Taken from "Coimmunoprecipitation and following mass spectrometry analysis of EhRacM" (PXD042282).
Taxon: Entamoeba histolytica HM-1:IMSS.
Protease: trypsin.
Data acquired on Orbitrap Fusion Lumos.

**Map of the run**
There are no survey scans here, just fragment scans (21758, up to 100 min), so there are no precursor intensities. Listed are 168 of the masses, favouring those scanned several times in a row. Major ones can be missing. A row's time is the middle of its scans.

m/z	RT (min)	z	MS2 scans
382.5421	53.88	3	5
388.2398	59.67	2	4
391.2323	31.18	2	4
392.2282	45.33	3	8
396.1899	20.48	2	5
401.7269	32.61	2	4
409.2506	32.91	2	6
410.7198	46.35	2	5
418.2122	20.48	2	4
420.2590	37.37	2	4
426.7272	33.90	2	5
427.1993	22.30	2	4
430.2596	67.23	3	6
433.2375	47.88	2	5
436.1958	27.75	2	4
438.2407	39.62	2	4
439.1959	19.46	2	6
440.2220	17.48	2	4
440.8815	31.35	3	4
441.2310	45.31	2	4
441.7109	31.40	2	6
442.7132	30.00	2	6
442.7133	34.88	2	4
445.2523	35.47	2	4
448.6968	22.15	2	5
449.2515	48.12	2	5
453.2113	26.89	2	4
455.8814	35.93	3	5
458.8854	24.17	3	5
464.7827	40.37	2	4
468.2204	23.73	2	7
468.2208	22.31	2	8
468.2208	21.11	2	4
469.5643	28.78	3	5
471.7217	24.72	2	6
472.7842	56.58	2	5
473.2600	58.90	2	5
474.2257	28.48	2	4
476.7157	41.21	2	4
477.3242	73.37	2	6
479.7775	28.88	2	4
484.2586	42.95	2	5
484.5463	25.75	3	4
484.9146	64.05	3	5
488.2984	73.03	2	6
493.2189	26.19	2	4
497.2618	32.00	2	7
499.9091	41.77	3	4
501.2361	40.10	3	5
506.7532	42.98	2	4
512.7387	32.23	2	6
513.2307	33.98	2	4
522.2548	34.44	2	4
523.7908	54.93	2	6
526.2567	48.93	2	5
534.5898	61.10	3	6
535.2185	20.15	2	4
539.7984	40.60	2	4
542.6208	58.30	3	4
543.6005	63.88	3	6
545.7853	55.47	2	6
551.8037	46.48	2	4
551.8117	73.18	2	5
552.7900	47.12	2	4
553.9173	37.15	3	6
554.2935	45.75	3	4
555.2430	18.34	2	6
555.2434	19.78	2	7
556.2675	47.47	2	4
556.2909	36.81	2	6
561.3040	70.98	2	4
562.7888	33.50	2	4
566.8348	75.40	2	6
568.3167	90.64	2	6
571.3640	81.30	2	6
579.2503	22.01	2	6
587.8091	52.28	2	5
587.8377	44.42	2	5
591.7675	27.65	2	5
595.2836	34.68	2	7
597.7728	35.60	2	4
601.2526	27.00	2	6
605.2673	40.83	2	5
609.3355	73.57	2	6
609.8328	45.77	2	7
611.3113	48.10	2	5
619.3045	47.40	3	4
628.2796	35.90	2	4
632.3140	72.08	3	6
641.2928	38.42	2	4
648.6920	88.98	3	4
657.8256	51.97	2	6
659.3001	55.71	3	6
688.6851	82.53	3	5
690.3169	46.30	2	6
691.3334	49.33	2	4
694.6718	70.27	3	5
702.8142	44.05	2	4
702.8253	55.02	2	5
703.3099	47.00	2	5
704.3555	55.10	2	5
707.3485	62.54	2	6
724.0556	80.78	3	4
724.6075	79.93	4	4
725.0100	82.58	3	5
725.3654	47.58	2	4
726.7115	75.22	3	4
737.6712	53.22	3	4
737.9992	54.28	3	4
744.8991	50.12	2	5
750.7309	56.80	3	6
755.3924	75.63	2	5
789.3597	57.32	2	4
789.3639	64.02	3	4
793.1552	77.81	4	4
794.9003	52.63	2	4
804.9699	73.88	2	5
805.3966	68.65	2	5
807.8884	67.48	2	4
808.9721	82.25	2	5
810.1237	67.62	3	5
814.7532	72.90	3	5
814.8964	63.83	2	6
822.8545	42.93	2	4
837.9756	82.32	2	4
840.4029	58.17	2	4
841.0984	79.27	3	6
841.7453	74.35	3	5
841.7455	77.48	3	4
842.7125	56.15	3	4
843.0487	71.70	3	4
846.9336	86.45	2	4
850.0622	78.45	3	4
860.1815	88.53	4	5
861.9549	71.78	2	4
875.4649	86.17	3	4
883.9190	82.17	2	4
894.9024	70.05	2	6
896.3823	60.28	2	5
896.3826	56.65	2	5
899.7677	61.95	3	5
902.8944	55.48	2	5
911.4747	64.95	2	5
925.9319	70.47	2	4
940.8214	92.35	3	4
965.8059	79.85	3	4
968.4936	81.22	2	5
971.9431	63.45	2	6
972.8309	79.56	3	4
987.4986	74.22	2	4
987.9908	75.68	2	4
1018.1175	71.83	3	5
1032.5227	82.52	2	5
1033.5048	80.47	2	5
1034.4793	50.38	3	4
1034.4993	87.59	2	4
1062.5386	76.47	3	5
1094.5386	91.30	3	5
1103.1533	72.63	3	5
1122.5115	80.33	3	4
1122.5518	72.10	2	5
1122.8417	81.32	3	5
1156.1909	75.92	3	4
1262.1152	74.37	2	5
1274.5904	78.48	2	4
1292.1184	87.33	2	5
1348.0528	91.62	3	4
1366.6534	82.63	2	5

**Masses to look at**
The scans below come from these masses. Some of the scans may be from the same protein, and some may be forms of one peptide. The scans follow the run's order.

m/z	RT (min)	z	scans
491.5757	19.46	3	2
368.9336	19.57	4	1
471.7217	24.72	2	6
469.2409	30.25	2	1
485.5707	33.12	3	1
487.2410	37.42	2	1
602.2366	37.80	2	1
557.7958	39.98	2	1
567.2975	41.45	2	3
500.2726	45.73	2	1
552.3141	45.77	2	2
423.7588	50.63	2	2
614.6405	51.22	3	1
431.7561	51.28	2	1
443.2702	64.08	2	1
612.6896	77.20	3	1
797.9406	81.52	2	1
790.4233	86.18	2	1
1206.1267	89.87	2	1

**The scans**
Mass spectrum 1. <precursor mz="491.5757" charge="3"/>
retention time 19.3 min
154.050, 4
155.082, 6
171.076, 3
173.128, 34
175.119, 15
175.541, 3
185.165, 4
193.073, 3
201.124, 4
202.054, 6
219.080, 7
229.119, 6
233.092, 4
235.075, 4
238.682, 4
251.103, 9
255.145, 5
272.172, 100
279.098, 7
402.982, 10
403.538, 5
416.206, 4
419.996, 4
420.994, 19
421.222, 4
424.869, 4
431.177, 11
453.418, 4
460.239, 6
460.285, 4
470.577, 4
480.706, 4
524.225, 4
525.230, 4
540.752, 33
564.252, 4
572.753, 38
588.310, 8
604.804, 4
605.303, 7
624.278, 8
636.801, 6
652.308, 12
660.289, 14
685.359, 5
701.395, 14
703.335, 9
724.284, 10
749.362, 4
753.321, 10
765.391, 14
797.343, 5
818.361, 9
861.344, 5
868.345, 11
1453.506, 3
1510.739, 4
Putative IDs:
1. SLKPSVHC(cam)M(ox)NQR [very high, 99%]
Peak identities: y(1) 175.119; y(4) 564.252; y(5) 724.284; y(6) 861.344; y(6)^2 431.177; y(7)^2 480.706; y(8)^2 524.225; y(9)^2 572.753; y(10)^2 636.801; y(10)^3 424.869; b(2) 201.124; y(5)-CH4SO 660.289; y(6)-CH4SO 797.343; y(9)-CH4SO^2 540.752; y(10)-CH4SO^2 604.804; a(2) 173.128; int PSVH 421.222

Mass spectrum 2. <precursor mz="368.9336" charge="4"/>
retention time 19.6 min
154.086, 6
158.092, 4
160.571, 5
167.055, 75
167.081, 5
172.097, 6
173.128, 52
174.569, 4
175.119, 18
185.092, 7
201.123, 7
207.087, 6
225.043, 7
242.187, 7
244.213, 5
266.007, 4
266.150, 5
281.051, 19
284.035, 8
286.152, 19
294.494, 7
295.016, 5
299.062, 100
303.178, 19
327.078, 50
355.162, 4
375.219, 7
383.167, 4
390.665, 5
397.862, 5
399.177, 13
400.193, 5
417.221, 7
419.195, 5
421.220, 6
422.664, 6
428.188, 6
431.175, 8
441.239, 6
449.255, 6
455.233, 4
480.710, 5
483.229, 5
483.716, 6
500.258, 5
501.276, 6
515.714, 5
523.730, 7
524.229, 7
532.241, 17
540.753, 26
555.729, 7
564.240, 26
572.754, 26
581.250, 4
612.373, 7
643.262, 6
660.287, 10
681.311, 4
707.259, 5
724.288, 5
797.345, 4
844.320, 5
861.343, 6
Same neutral mass as scan 1, at another charge and at about the same time. Recurring here: scan 1's b(2), y(1), y(5), y(6), y(6)^2, y(7)^2, y(8)^2 and y(9)^2.
Putative IDs:
1. SLKPSVHC(cam)M(ox)NQR [very high, 99%]
Peak identities: y(1) 175.119; y(2) 303.178; y(3) 417.221; y(5) 724.288; y(6) 861.343; y(6)^2 431.175; y(7)^2 480.710; y(8)^2 524.229; y(9)^2 572.754; b(2) 201.123; b(6) 612.373; b(7)^2 375.219; b(8)^2 455.233; y(1)-NH3 158.092; y(2)-NH3 286.152; y(3)-NH3 400.193; y(4)-CH4SO 500.258; y(5)-CH4SO 660.287; y(5)-NH3 707.259; y(6)-CH4SO 797.345; y(6)-NH3 844.320; y(6)-CH4SO^2 399.177; y(6)-NH3^2 422.664; y(8)-NH3^2 515.714; y(9)-CH4SO^2 540.753; y(9)-NH3^2 564.240; a(2) 173.128; int PSVH 421.220; int PSVHC(cam) 581.250

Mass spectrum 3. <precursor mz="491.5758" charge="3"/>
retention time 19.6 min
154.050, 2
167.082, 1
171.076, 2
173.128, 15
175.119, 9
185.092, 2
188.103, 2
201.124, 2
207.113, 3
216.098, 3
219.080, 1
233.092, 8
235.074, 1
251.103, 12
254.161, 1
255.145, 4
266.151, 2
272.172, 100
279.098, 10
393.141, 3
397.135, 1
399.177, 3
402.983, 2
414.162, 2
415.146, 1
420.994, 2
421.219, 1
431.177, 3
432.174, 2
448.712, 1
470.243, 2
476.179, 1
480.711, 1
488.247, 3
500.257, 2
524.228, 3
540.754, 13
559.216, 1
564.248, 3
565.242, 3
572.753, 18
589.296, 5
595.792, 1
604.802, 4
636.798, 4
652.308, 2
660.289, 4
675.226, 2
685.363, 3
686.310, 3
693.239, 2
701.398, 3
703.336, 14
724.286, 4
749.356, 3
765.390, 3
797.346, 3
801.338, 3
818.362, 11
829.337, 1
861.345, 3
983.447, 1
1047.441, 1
Same neutral mass as scan 2, in a different charge state and at about the same time. Shared peaks include that scan's b(2), y(1), y(5), y(6), y(6)^2, y(7)^2, y(8)^2 and y(9)^2.
Putative IDs:
1. SLKPSVHC(cam)M(ox)NQR [very high, 99%]
Peak identities: y(1) 175.119; y(5) 724.286; y(6) 861.345; y(6)^2 431.177; y(7)^2 480.711; y(8) 1047.441; y(8)^2 524.228; y(9)^2 572.753; y(10)^2 636.798; b(2) 201.124; y(4)-CH4SO 500.257; y(5)-CH4SO 660.289; y(6)-CH4SO 797.346; y(6)-CH4SO^2 399.177; y(7)-CH4SO^2 448.712; y(8)-CH4SO 983.447; y(9)-CH4SO^2 540.754; y(10)-CH4SO^2 604.802; a(2) 173.128; p-CH4SO^3 470.243
Likely co-fragmented peptide: YDNTTDPR, 2+, precursor 491.22. Ions: y(2) 272.172; b(2) 279.098; b(3) 393.141; y(4) 488.247; y(5) 589.296; y(6) 703.336; y(7) 818.362

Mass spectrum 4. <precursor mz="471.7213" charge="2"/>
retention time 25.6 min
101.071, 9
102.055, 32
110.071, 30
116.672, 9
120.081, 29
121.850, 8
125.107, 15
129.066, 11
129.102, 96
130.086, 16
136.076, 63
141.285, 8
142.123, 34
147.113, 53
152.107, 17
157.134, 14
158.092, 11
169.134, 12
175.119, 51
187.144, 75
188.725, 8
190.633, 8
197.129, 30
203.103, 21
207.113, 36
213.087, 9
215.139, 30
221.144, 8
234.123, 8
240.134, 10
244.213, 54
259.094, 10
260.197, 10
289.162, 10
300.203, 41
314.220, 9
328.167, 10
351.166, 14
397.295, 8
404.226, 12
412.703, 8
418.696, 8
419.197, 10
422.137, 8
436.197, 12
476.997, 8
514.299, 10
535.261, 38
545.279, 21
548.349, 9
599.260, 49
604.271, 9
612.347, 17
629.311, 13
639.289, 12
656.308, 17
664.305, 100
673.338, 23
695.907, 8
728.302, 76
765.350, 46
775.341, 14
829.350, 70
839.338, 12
Putative IDs:
1. LTEYM(ox)NR [very high, 99%]
Peak identities: y(1) 175.119; y(2) 289.162; y(3) 436.197; y(4) 599.260; y(5) 728.302; y(6) 829.350; b(2) 215.139; y(1)-NH3 158.092; y(4)-CH4SO 535.261; y(5)-CH4SO 664.305; y(6)-CH4SO 765.350; b(2)-H2O 197.129; a(2) 187.144; imm. E 102.055; imm. Y 136.076

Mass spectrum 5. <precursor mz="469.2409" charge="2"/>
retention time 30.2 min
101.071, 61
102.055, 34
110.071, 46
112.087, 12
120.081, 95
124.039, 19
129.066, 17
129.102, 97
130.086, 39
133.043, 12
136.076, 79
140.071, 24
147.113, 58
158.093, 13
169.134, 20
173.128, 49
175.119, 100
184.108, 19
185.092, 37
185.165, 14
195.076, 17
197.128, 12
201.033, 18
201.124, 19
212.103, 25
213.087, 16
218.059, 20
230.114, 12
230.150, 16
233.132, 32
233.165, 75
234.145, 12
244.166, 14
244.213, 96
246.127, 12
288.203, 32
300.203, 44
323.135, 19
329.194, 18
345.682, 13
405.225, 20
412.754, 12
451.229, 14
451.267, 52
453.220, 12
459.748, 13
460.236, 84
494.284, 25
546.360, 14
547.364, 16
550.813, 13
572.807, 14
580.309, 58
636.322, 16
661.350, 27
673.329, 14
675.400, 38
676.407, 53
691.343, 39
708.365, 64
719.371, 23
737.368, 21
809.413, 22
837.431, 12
Putative IDs:
1. QTQEYLR [very high, 99%]
Peak identities: y(1) 175.119; y(2) 288.203; y(3) 451.267; y(4) 580.309; y(5) 708.365; y(6) 809.413; b(2) 230.114; y(1)-NH3 158.093; y(5)-NH3 691.343; y(5)-H2O^2 345.682; b(2)-H2O 212.103; b(2)-NH3 213.087; a(1) 101.071; p-H2O^2 460.236; imm. E 102.055; imm. R-NH3 112.087; imm. Y 136.076

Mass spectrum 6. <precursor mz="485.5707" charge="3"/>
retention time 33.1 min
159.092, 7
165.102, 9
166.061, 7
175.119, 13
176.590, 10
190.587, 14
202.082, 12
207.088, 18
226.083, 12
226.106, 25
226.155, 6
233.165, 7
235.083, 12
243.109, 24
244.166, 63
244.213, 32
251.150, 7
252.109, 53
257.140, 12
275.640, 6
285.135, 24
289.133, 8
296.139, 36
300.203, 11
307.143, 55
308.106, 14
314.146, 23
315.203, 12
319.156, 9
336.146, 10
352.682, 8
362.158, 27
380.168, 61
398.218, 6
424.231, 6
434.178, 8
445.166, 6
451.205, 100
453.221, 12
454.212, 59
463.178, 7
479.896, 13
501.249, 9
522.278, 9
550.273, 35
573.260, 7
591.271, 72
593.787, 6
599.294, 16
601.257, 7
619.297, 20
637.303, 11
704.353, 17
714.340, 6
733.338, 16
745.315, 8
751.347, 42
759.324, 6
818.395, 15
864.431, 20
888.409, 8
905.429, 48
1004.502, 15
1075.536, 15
Putative IDs:
1. HNQAVSNIHFC(cam)K [very high, 99%]
Peak identities: y(2) 307.143; y(3) 454.212; y(4) 591.271; y(4)^2 296.139; y(5) 704.353; y(5)^2 352.682; y(6) 818.395; y(7) 905.429; y(7)^2 453.221; y(8) 1004.502; y(9) 1075.536; b(2) 252.109; b(3) 380.168; b(3)^2 190.587; b(4) 451.205; b(4)^2 226.106; b(5) 550.273; b(5)^2 275.640; b(6) 637.303; b(6)^2 319.156; b(7) 751.347; b(8) 864.431; b(9)^2 501.249; y(2)-H2O 289.133; y(4)-H2O 573.260; y(7)-NH3 888.409; y(10)-NH3^2 593.787; b(2)-NH3 235.083; b(3)-H2O 362.158; b(4)-NH3 434.178; b(6)-H2O 619.297; b(7)-H2O 733.338; a(5) 522.278; p-NH3^3 479.896; int SN 202.082; int NQ 243.109; int IH 251.150; int HF-CO 257.140; int HF 285.135; int FC(cam) 308.106; int NQA 314.146; int IHF 398.218; int HFC(cam) 445.166

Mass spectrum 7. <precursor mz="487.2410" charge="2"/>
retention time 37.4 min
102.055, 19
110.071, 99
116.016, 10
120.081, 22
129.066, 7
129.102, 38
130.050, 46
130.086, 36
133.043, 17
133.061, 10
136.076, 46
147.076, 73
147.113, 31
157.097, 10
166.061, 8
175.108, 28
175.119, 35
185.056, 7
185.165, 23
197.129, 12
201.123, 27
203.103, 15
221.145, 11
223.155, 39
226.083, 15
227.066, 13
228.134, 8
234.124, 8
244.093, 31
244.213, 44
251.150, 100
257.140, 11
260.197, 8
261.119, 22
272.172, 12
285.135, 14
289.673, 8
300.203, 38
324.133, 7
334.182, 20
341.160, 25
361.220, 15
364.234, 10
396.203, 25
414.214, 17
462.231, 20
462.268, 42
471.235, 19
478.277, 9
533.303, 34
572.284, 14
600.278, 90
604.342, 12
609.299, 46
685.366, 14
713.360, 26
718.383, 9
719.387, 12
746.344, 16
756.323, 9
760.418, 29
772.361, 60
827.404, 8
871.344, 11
Putative IDs:
1. HLYGEINQ [very high, 99%]
Peak identities: y(1) 147.076; y(2) 261.119; b(2) 251.150; b(3) 414.214; b(4) 471.235; b(5) 600.278; b(6) 713.360; b(7) 827.404; y(1)-H2O 129.066; y(1)-NH3 130.050; y(2)-NH3 244.093; b(3)-H2O 396.203; a(2) 223.155; a(5) 572.284; a(6) 685.366; imm. E 102.055; imm. H 110.071; imm. Y 136.076
Likely co-fragmented peptide: LHINTC(cam)NAATSVR, 3+, precursor 486.25. Ions: y(1) 175.119; y(3) 361.220; b(3) 364.234; y(4) 462.268; b(4) 478.277; y(5) 533.303; y(6) 604.342; y(7) 718.383

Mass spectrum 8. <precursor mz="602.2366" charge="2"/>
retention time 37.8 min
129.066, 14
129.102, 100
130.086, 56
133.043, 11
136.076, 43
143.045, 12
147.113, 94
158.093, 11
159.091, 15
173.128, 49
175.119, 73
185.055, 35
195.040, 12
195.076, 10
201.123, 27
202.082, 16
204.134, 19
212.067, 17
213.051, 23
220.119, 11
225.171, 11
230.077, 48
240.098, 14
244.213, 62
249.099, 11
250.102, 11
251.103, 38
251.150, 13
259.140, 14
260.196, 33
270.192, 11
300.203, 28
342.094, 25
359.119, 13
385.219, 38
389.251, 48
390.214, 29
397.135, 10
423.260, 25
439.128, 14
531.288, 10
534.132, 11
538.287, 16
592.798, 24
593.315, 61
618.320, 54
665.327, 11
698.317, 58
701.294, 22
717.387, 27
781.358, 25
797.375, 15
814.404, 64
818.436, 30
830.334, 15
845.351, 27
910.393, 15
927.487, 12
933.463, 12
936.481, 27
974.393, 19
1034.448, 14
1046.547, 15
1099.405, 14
Putative IDs:
1. DNEM(ox)C(cam)DYLK [very high, 99%]
Peak identities: y(1) 147.113; y(2) 260.196; y(3) 423.260; y(4) 538.287; y(5) 698.317; y(6) 845.351; y(7) 974.393; b(2) 230.077; b(3) 359.119; y(1)-H2O 129.102; y(1)-NH3 130.086; y(6)-CH4SO 781.358; y(7)-CH4SO 910.393; b(2)-H2O 212.067; b(2)-NH3 213.051; b(3)-NH3 342.094; a(2) 202.082; int C(cam)DY 439.128; imm. C(cam) 133.043; imm. Y 136.076
Likely co-fragmented peptide: RLDVAGSDITR, 2+, precursor 601.83. Ions: y(1) 175.119; b(2) 270.192; b(3) 385.219; y(3) 389.251; b(8) 814.404; y(8) 818.436; b(9) 927.487; y(9) 933.463; y(10) 1046.547

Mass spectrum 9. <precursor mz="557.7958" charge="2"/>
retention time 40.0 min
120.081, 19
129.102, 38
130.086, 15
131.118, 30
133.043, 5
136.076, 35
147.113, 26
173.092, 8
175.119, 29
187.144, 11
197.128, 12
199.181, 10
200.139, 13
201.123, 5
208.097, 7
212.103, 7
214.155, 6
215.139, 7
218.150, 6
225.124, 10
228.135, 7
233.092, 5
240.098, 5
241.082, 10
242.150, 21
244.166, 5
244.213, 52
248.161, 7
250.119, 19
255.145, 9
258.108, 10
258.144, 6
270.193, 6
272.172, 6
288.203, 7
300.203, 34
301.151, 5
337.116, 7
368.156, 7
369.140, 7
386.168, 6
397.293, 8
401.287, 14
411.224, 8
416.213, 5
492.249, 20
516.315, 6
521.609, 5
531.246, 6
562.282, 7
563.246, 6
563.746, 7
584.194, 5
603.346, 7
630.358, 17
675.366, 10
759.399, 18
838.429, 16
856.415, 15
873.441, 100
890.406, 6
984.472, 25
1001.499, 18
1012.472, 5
Putative IDs:
1. IQNENDLIR [very high, 99%]
Peak identities: y(1) 175.119; y(2) 288.203; y(3) 401.287; y(4) 516.315; y(5) 630.358; y(6) 759.399; y(7) 873.441; y(8) 1001.499; b(2) 242.150; y(2)-H2O 270.193; y(7)-NH3 856.415; y(8)-NH3 984.472; y(8)-H2O^2 492.249; b(2)-NH3 225.124; a(2) 214.155

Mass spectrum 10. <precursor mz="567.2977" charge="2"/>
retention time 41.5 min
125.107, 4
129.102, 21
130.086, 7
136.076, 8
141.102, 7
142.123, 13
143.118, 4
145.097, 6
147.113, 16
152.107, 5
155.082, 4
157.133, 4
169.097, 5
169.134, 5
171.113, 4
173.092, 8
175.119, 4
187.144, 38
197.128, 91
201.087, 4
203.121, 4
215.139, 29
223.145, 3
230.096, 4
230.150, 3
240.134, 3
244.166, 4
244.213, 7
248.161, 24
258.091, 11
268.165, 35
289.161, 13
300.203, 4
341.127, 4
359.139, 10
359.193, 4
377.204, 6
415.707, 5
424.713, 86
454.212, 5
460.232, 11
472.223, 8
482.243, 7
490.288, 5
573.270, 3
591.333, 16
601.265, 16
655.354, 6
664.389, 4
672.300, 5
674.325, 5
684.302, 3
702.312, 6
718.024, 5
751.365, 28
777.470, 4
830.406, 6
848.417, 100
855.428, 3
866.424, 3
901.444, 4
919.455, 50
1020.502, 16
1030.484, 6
Putative IDs:
1. LTAPC(cam)TLETK [very high, 99%]
Peak identities: y(1) 147.113; y(2) 248.161; y(3) 377.204; y(4) 490.288; y(5) 591.333; y(6) 751.365; y(7) 848.417; y(7)^2 424.713; y(8) 919.455; y(8)^2 460.232; y(9) 1020.502; b(2) 215.139; y(1)-H2O 129.102; y(1)-NH3 130.086; y(2)-H2O 230.150; y(3)-H2O 359.193; y(7)-H2O 830.406; y(7)-H2O^2 415.707; y(8)-H2O 901.444; b(2)-H2O 197.128; b(3)-H2O 268.165; a(2) 187.144; int AP-CO 141.102; int TA-CO 145.097; int TA-H2O 155.082; int AP 169.097; int TA 173.092; int PC(cam)-CO 230.096; int PC(cam) 258.091; int PC(cam)T-H2O 341.127; int PC(cam)T 359.139; int PC(cam)TL 472.223; int PC(cam)TLE 601.265; int PC(cam)TLET 702.312

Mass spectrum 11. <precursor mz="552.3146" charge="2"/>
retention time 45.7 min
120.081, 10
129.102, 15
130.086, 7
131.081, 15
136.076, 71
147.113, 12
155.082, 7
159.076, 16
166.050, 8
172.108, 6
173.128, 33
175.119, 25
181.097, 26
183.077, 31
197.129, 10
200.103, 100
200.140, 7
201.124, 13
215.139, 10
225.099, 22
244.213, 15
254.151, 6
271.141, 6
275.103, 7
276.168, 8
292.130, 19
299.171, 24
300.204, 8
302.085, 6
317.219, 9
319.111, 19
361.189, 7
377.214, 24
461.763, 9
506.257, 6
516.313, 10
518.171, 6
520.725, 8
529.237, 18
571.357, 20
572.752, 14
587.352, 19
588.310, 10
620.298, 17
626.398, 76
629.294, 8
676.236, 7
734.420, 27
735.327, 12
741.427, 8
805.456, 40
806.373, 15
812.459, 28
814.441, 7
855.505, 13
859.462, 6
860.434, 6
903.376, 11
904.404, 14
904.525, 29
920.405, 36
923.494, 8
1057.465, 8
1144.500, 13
Putative IDs:
1. AQVAFAAQVAK [very high, 99%]
Peak identities: y(1) 147.113; y(3) 317.219; y(5) 516.313; y(6) 587.352; y(7) 734.420; y(8) 805.456; y(9) 904.525; b(2) 200.103; b(3) 299.171; b(6) 588.310; y(1)-H2O 129.102; y(1)-NH3 130.086; y(2)-H2O 200.140; y(2)-NH3 201.124; b(2)-NH3 183.077; a(2) 172.108; int AAQ 271.141; int AFAA 361.189; imm. F 120.081

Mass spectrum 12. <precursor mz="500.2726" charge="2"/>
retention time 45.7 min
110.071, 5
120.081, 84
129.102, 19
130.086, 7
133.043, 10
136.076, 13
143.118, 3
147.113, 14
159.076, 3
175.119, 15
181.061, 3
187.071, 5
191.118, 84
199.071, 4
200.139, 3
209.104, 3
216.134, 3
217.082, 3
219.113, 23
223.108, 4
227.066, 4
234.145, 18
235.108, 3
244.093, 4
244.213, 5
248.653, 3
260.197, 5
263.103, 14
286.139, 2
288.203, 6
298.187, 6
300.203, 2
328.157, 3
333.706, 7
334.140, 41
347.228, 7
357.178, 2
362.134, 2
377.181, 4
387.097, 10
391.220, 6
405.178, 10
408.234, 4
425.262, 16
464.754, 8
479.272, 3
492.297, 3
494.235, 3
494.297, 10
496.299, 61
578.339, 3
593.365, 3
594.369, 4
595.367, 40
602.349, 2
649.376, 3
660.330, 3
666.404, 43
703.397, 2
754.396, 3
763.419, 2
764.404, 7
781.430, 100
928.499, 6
Putative IDs:
1. AFDAVAHLR [very high, 99%]
Peak identities: y(1) 175.119; y(2) 288.203; y(3) 425.262; y(4) 496.299; y(4)^2 248.653; y(5) 595.367; y(5)^2 298.187; y(6) 666.404; y(6)^2 333.706; y(7) 781.430; y(7)^2 391.220; y(8) 928.499; y(8)^2 464.754; b(2) 219.113; b(3) 334.140; b(4) 405.178; y(3)-NH3 408.234; y(4)-NH3 479.272; y(5)-NH3 578.339; y(6)-NH3 649.376; y(7)-H2O 763.419; y(7)-NH3 764.404; a(2) 191.118; a(4) 377.181; int DA-CO 159.076; int DA 187.071; int AH 209.104; int FD-CO 235.108; int FD 263.103; int DAV 286.139; int DAVA 357.178; imm. H 110.071; imm. F 120.081

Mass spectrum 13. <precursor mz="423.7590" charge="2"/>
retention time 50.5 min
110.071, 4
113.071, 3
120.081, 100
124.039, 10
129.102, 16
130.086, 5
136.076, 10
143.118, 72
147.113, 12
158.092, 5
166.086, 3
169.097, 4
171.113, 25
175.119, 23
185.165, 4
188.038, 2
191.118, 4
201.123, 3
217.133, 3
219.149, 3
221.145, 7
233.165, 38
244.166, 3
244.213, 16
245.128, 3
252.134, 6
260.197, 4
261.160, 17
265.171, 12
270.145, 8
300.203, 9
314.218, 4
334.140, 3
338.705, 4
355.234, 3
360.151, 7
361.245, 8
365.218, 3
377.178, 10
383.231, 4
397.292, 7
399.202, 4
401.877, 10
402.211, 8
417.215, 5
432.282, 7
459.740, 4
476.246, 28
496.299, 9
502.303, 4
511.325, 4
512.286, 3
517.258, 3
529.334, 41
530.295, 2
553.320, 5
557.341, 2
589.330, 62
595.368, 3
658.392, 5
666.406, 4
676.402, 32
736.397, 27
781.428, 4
Putative IDs:
1. AVFPATIK [very high, 99%]
Peak identities: y(1) 147.113; y(2) 260.197; y(3) 361.245; y(4) 432.282; y(5) 529.334; y(5)^2 265.171; y(6) 676.402; y(6)^2 338.705; b(2) 171.113; y(1)-H2O 129.102; y(1)-NH3 130.086; y(5)-H2O 511.325; y(6)-H2O 658.392; a(2) 143.118; int PA 169.097; int FP-CO 217.133; int FP 245.128; int PAT-H2O 252.134; int PAT 270.145; int PATI 383.231; int FPAT 417.215; imm. F 120.081

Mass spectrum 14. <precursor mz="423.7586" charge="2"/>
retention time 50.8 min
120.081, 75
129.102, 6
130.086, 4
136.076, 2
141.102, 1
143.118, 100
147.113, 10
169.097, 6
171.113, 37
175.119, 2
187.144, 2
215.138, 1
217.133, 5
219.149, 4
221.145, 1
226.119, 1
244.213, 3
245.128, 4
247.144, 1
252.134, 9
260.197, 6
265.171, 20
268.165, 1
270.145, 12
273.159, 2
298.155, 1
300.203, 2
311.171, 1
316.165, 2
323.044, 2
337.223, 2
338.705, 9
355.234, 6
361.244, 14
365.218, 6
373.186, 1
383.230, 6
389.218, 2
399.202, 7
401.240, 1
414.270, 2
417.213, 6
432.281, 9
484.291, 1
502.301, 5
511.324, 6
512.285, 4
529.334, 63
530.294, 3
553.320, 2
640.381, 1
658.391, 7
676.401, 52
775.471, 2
The same precursor as scan 13 and at about the same time. Recurring here: scan 13's y(1), y(2), y(3), y(4), y(5), y(5)^2, y(6) and y(6)^2.
Putative IDs:
1. AVFPATIK [very high, 99%]
Peak identities: y(1) 147.113; y(2) 260.197; y(3) 361.244; y(4) 432.281; y(5) 529.334; y(5)^2 265.171; y(6) 676.401; y(6)^2 338.705; y(7) 775.471; b(2) 171.113; y(1)-H2O 129.102; y(1)-NH3 130.086; y(4)-H2O 414.270; y(5)-H2O 511.324; y(6)-H2O 658.391; a(2) 143.118; int PA-CO 141.102; int PA 169.097; int TI-CO 187.144; int TI 215.138; int FP-CO 217.133; int VF-CO 219.149; int FP 245.128; int VF 247.144; int PAT-H2O 252.134; int PAT 270.145; int FPA 316.165; int PATI 383.230; int FPAT 417.213; imm. F 120.081

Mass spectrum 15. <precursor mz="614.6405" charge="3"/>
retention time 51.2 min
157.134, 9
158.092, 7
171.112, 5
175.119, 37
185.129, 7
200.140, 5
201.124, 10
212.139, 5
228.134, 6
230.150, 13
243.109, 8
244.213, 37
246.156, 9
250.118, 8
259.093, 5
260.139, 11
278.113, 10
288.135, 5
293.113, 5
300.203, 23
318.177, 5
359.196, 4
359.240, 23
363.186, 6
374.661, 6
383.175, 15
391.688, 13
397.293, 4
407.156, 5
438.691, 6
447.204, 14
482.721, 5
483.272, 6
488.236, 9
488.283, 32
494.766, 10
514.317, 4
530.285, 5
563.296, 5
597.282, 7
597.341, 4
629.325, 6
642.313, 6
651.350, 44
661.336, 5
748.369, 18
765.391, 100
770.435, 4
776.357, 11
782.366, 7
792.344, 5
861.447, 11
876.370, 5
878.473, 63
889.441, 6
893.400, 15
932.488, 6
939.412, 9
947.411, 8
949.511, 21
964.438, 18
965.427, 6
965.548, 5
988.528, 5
Putative IDs:
1. TKEEYNQALNYELAR [very high, 99%]
Peak identities: y(1) 175.119; y(2) 246.156; y(3) 359.240; y(4) 488.283; y(5) 651.350; y(6) 765.391; y(7) 878.473; y(8) 949.511; b(2) 230.150; b(3) 359.196; b(4) 488.236; b(6)^2 383.175; b(7) 893.400; b(7)^2 447.204; b(8) 964.438; b(8)^2 482.721; y(1)-NH3 158.092; y(6)-NH3 748.369; y(7)-NH3 861.447; y(8)-NH3 932.488; y(9)-H2O^2 530.285; b(2)-H2O 212.139; b(6)-NH3^2 374.661; b(7)-NH3 876.370; b(7)-NH3^2 438.691; b(8)-NH3 947.411; int AL-CO 157.134; int AL 185.129; int LN-CO 200.140; int LN 228.134; int NQ 243.109; int YN-CO 250.118; int EE 259.093; int YN 278.113; int EY 293.113; int EYN 407.156

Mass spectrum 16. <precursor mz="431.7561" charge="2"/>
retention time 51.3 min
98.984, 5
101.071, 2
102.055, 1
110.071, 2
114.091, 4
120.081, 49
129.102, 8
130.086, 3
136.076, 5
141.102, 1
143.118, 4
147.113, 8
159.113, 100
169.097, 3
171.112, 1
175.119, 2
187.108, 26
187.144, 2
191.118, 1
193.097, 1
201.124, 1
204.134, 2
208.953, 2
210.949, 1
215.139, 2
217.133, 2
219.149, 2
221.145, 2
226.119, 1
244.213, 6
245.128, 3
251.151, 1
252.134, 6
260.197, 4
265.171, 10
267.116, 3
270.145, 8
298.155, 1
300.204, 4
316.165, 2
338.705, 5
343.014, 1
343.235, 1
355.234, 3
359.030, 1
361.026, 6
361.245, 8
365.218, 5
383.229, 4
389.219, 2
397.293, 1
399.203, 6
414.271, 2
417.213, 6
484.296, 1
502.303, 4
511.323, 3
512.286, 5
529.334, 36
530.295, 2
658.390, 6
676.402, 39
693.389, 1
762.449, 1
Putative IDs:
1. SVFPATIK [very high, 99%]
Peak identities: y(1) 147.113; y(2) 260.197; y(3) 361.245; y(5) 529.334; y(5)^2 265.171; y(6) 676.402; y(6)^2 338.705; b(2) 187.108; y(1)-H2O 129.102; y(1)-NH3 130.086; y(3)-H2O 343.235; y(4)-H2O 414.271; y(5)-H2O 511.323; y(6)-H2O 658.390; b(2)-H2O 169.097; b(3)-H2O 316.165; a(2) 159.113; int TI-CO 187.144; int TI 215.139; int FP-CO 217.133; int FP 245.128; int PAT-H2O 252.134; int PAT 270.145; int PATI 383.229; int FPAT 417.213; imm. F 120.081

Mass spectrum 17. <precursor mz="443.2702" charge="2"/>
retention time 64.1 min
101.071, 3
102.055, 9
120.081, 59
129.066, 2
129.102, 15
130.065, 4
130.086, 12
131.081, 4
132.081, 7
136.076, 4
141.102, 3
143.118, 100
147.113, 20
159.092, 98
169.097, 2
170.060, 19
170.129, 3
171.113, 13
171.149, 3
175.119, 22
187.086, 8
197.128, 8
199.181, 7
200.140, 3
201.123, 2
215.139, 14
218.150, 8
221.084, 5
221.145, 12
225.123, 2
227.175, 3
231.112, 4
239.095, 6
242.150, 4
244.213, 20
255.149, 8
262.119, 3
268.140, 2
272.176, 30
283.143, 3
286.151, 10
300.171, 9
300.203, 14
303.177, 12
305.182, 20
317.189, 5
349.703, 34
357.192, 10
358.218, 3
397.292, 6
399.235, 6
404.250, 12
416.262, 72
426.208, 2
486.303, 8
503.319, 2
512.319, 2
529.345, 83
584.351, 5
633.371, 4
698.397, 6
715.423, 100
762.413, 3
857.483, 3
Putative IDs:
1. GIWIIQR [very high, 99%]
Peak identities: y(1) 175.119; y(2) 303.177; y(3) 416.262; y(4) 529.345; y(5) 715.423; y(5)^2 358.218; b(2) 171.113; b(3) 357.192; y(2)-NH3 286.151; y(3)-NH3 399.235; y(4)-NH3 512.319; y(5)-NH3 698.397; y(5)-NH3^2 349.703; a(2) 143.118; int II-CO 199.181; int II 227.175; int IQ 242.150; int IW-CO 272.176; int IW 300.171; imm. Q 101.071; imm. W 159.092

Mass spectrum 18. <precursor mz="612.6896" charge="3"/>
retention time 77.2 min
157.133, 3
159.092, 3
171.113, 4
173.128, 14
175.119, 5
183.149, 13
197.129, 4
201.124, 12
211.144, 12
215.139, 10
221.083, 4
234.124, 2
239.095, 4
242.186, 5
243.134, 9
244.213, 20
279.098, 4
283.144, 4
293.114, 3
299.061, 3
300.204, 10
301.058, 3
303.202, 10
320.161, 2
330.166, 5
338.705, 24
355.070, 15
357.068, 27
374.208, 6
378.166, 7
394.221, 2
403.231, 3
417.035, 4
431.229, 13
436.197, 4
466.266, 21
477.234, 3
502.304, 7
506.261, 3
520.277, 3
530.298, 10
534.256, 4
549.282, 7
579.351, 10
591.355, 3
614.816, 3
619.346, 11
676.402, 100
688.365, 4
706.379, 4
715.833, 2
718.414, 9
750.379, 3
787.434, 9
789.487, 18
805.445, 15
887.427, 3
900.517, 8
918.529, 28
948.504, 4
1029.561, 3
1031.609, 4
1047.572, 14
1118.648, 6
Putative IDs:
1. LKYDVVSIEIPLYGVK [very high, 99%]
Peak identities: y(3) 303.202; y(4) 466.266; y(5) 579.351; y(6) 676.402; y(6)^2 338.705; y(7) 789.487; y(9) 1031.609; y(10) 1118.648; b(2) 242.186; b(4) 520.277; b(5) 619.346; b(6) 718.414; b(7) 805.445; b(7)^2 403.231; b(8) 918.529; b(9) 1047.572; b(7)-H2O 787.434; b(7)-H2O^2 394.221; b(8)-H2O 900.517; b(9)-H2O 1029.561; a(5) 591.355; int SI-CO 173.128; int IP-CO 183.149; int SI 201.124; int IP 211.144; int IE-CO 215.139; int IE 243.134; int YD 279.098; int YGV 320.161; int SIE 330.166; int PLY 374.208; int YDV 378.166; int PLYG 431.229; int YDVV 477.234; int KYDV 506.261; int PLYGV 530.298

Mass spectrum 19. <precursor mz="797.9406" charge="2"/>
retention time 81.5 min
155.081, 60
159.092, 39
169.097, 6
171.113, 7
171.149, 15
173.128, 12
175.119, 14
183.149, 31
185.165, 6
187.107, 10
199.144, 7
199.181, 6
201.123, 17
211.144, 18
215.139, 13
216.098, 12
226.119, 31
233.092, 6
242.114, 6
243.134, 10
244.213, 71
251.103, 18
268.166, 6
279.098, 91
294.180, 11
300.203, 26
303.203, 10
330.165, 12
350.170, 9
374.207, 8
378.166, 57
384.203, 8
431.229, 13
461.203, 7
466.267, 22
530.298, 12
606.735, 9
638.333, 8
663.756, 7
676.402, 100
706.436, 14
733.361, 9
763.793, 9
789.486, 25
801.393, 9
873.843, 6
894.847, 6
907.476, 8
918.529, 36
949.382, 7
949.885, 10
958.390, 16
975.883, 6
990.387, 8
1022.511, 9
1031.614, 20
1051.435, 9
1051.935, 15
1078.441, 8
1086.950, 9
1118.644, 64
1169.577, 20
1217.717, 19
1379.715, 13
Relative to scan 18, this peptide measures about 241.18 Da lighter. Shared peaks include that scan's y(3), y(4), y(6), y(7), y(9) and y(10). Moved by the same mass: that scan's b(4) to 279.098 (b(2) here), b(5) to 378.166 (b(3) here).
Putative IDs:
1. YDVVSIEIPLYGVK [very high, 99%]
Peak identities: y(3) 303.203; y(4) 466.267; y(6) 676.402; y(7) 789.486; y(8) 918.529; y(9) 1031.614; y(10) 1118.644; y(11) 1217.717; b(2) 279.098; b(3) 378.166; a(2) 251.103; a(3) 350.170; int SIE 330.165; int PLY 374.207; int PLYG 431.229; int PLYGV 530.298

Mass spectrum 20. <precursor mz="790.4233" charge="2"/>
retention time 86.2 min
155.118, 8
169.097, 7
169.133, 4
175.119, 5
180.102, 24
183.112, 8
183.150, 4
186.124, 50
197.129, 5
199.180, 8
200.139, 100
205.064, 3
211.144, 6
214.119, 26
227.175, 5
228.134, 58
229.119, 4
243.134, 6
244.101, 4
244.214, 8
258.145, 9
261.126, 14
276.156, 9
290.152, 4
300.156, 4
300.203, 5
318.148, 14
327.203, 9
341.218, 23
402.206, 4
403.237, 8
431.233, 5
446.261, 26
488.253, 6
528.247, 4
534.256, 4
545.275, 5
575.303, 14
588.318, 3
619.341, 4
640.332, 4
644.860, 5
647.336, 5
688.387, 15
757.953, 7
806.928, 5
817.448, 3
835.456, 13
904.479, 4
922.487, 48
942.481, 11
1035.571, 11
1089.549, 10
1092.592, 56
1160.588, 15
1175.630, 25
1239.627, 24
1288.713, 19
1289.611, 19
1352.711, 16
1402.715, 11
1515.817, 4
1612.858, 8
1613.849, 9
Putative IDs:
1. NILM(ox)GISFLEGIEK [very high, 99%]
Peak identities: y(2) 276.156; y(4) 446.261; y(5) 575.303; y(6) 688.387; y(7) 835.456; y(8) 922.487; y(9) 1035.571; y(10) 1092.592; y(11) 1239.627; y(12) 1352.711; b(2) 228.134; b(3) 341.218; b(4) 488.253; b(5) 545.275; y(2)-H2O 258.145; y(7)-H2O 817.448; y(8)-H2O 904.479; y(11)-CH4SO 1175.630; y(12)-CH4SO 1288.713; b(5)-NH3 528.247; a(2) 200.139; int IL-CO 199.180; int M(ox)G 205.064; int IL 227.175; int LE 243.134; int LM(ox) 261.126; int LEG 300.156; int LM(ox)G 318.148; int ILM(ox)G 431.233

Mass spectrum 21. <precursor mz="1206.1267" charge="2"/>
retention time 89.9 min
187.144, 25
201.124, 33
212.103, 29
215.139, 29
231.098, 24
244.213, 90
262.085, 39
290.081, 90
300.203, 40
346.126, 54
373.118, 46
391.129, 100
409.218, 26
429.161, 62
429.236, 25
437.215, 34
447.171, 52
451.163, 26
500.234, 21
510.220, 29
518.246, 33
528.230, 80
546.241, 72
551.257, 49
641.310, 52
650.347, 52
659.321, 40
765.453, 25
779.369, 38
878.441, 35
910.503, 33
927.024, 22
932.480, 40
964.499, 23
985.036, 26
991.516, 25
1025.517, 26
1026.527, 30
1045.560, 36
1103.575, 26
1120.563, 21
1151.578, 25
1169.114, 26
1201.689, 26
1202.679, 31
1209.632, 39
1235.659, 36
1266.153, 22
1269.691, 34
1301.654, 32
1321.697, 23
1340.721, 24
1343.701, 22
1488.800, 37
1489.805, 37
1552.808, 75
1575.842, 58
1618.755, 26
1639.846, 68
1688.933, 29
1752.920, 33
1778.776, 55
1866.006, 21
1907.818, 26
Putative IDs:
1. TEDTVIISPDAPM(ox)IFTLSFLGK [high, 90%]
Peak identities: y(7) 765.453; y(11) 1269.691; y(12) 1340.721; y(14) 1552.808; y(15) 1639.846; y(16) 1752.920; y(17) 1866.006; b(2) 231.098; b(3) 346.126; b(4) 447.171; b(5) 546.241; b(6) 659.321; y(14)-CH4SO 1488.800; y(15)-CH4SO 1575.842; y(16)-CH4SO 1688.933; b(4)-H2O 429.161; b(5)-H2O 528.230; b(6)-H2O 641.310; a(5) 518.246; int DTVI 429.236; y(14)-CH4SO 13C 1489.805

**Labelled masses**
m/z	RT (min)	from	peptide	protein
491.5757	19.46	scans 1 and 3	SLKPSVHC(cam)M(ox)NQR	60S ribosomal protein L13, putative (C4LVT2)
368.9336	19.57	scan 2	SLKPSVHC(cam)M(ox)NQR	60S ribosomal protein L13, putative (C4LVT2)
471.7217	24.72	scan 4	LTEYM(ox)NR	60S ribosomal protein L13, putative (C4LVT2)
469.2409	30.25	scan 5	QTQEYLR	Sec1 family protein (A0A8U0WP25)
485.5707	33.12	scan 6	HNQAVSNIHFC(cam)K	60S ribosomal protein L13, putative (C4LVT2)
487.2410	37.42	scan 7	HLYGEINQ	MHD domain-containing protein (C4M721)
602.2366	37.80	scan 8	DNEM(ox)C(cam)DYLK	MHD domain-containing protein (C4M721)
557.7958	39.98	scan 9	IQNENDLIR	Sec1 family protein (A0A8U0WP25)
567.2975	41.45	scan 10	LTAPC(cam)TLETK	60S ribosomal protein L13, putative (C4LVT2)
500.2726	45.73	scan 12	AFDAVAHLR	60S ribosomal protein L13, putative (C4LVT2)
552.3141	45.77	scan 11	AQVAFAAQVAK	60S ribosomal protein L13, putative (C4LVT2)
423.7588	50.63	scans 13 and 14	AVFPATIK	a variant or close relative of 60S ribosomal protein L13, putative (C4LVT2)
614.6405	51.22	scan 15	TKEEYNQALNYELAR	MHD domain-containing protein (C4M721)
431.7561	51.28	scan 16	SVFPATIK	60S ribosomal protein L13, putative (C4LVT2)
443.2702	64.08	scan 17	GIWIIQR	MHD domain-containing protein (C4M721)
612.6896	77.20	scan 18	LKYDVVSIEIPLYGVK	MHD domain-containing protein (C4M721)
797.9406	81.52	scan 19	YDVVSIEIPLYGVK	MHD domain-containing protein (C4M721)
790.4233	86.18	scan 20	NILM(ox)GISFLEGIEK	MHD domain-containing protein (C4M721)
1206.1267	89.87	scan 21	TEDTVIISPDAPM(ox)IFTLSFLGK	MHD domain-containing protein (C4M721)

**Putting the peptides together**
- Scans 1, 2, 3, 4, 6, 10, 11, 12, 13, 14 and 16: 8 peptides of 60S ribosomal protein L13, putative (EHI_187150, C4LVT2) or of its close relatives.
- Scans 5 and 9: 2 peptides of Sec1 family protein (EHI_000910, A0A8U0WP25). These scans cover residues 416-424 and 461-467 of its 593 residues.
- Scans 7, 8, 15, 17, 18, 19, 20 and 21: 8 peptides of MHD domain-containing protein (EHI_189900, C4M721). These scans cover residues 6-12, 62-70, 85-106, 142-155, 168-182, 366-381 and 502-509 of its 509 residues.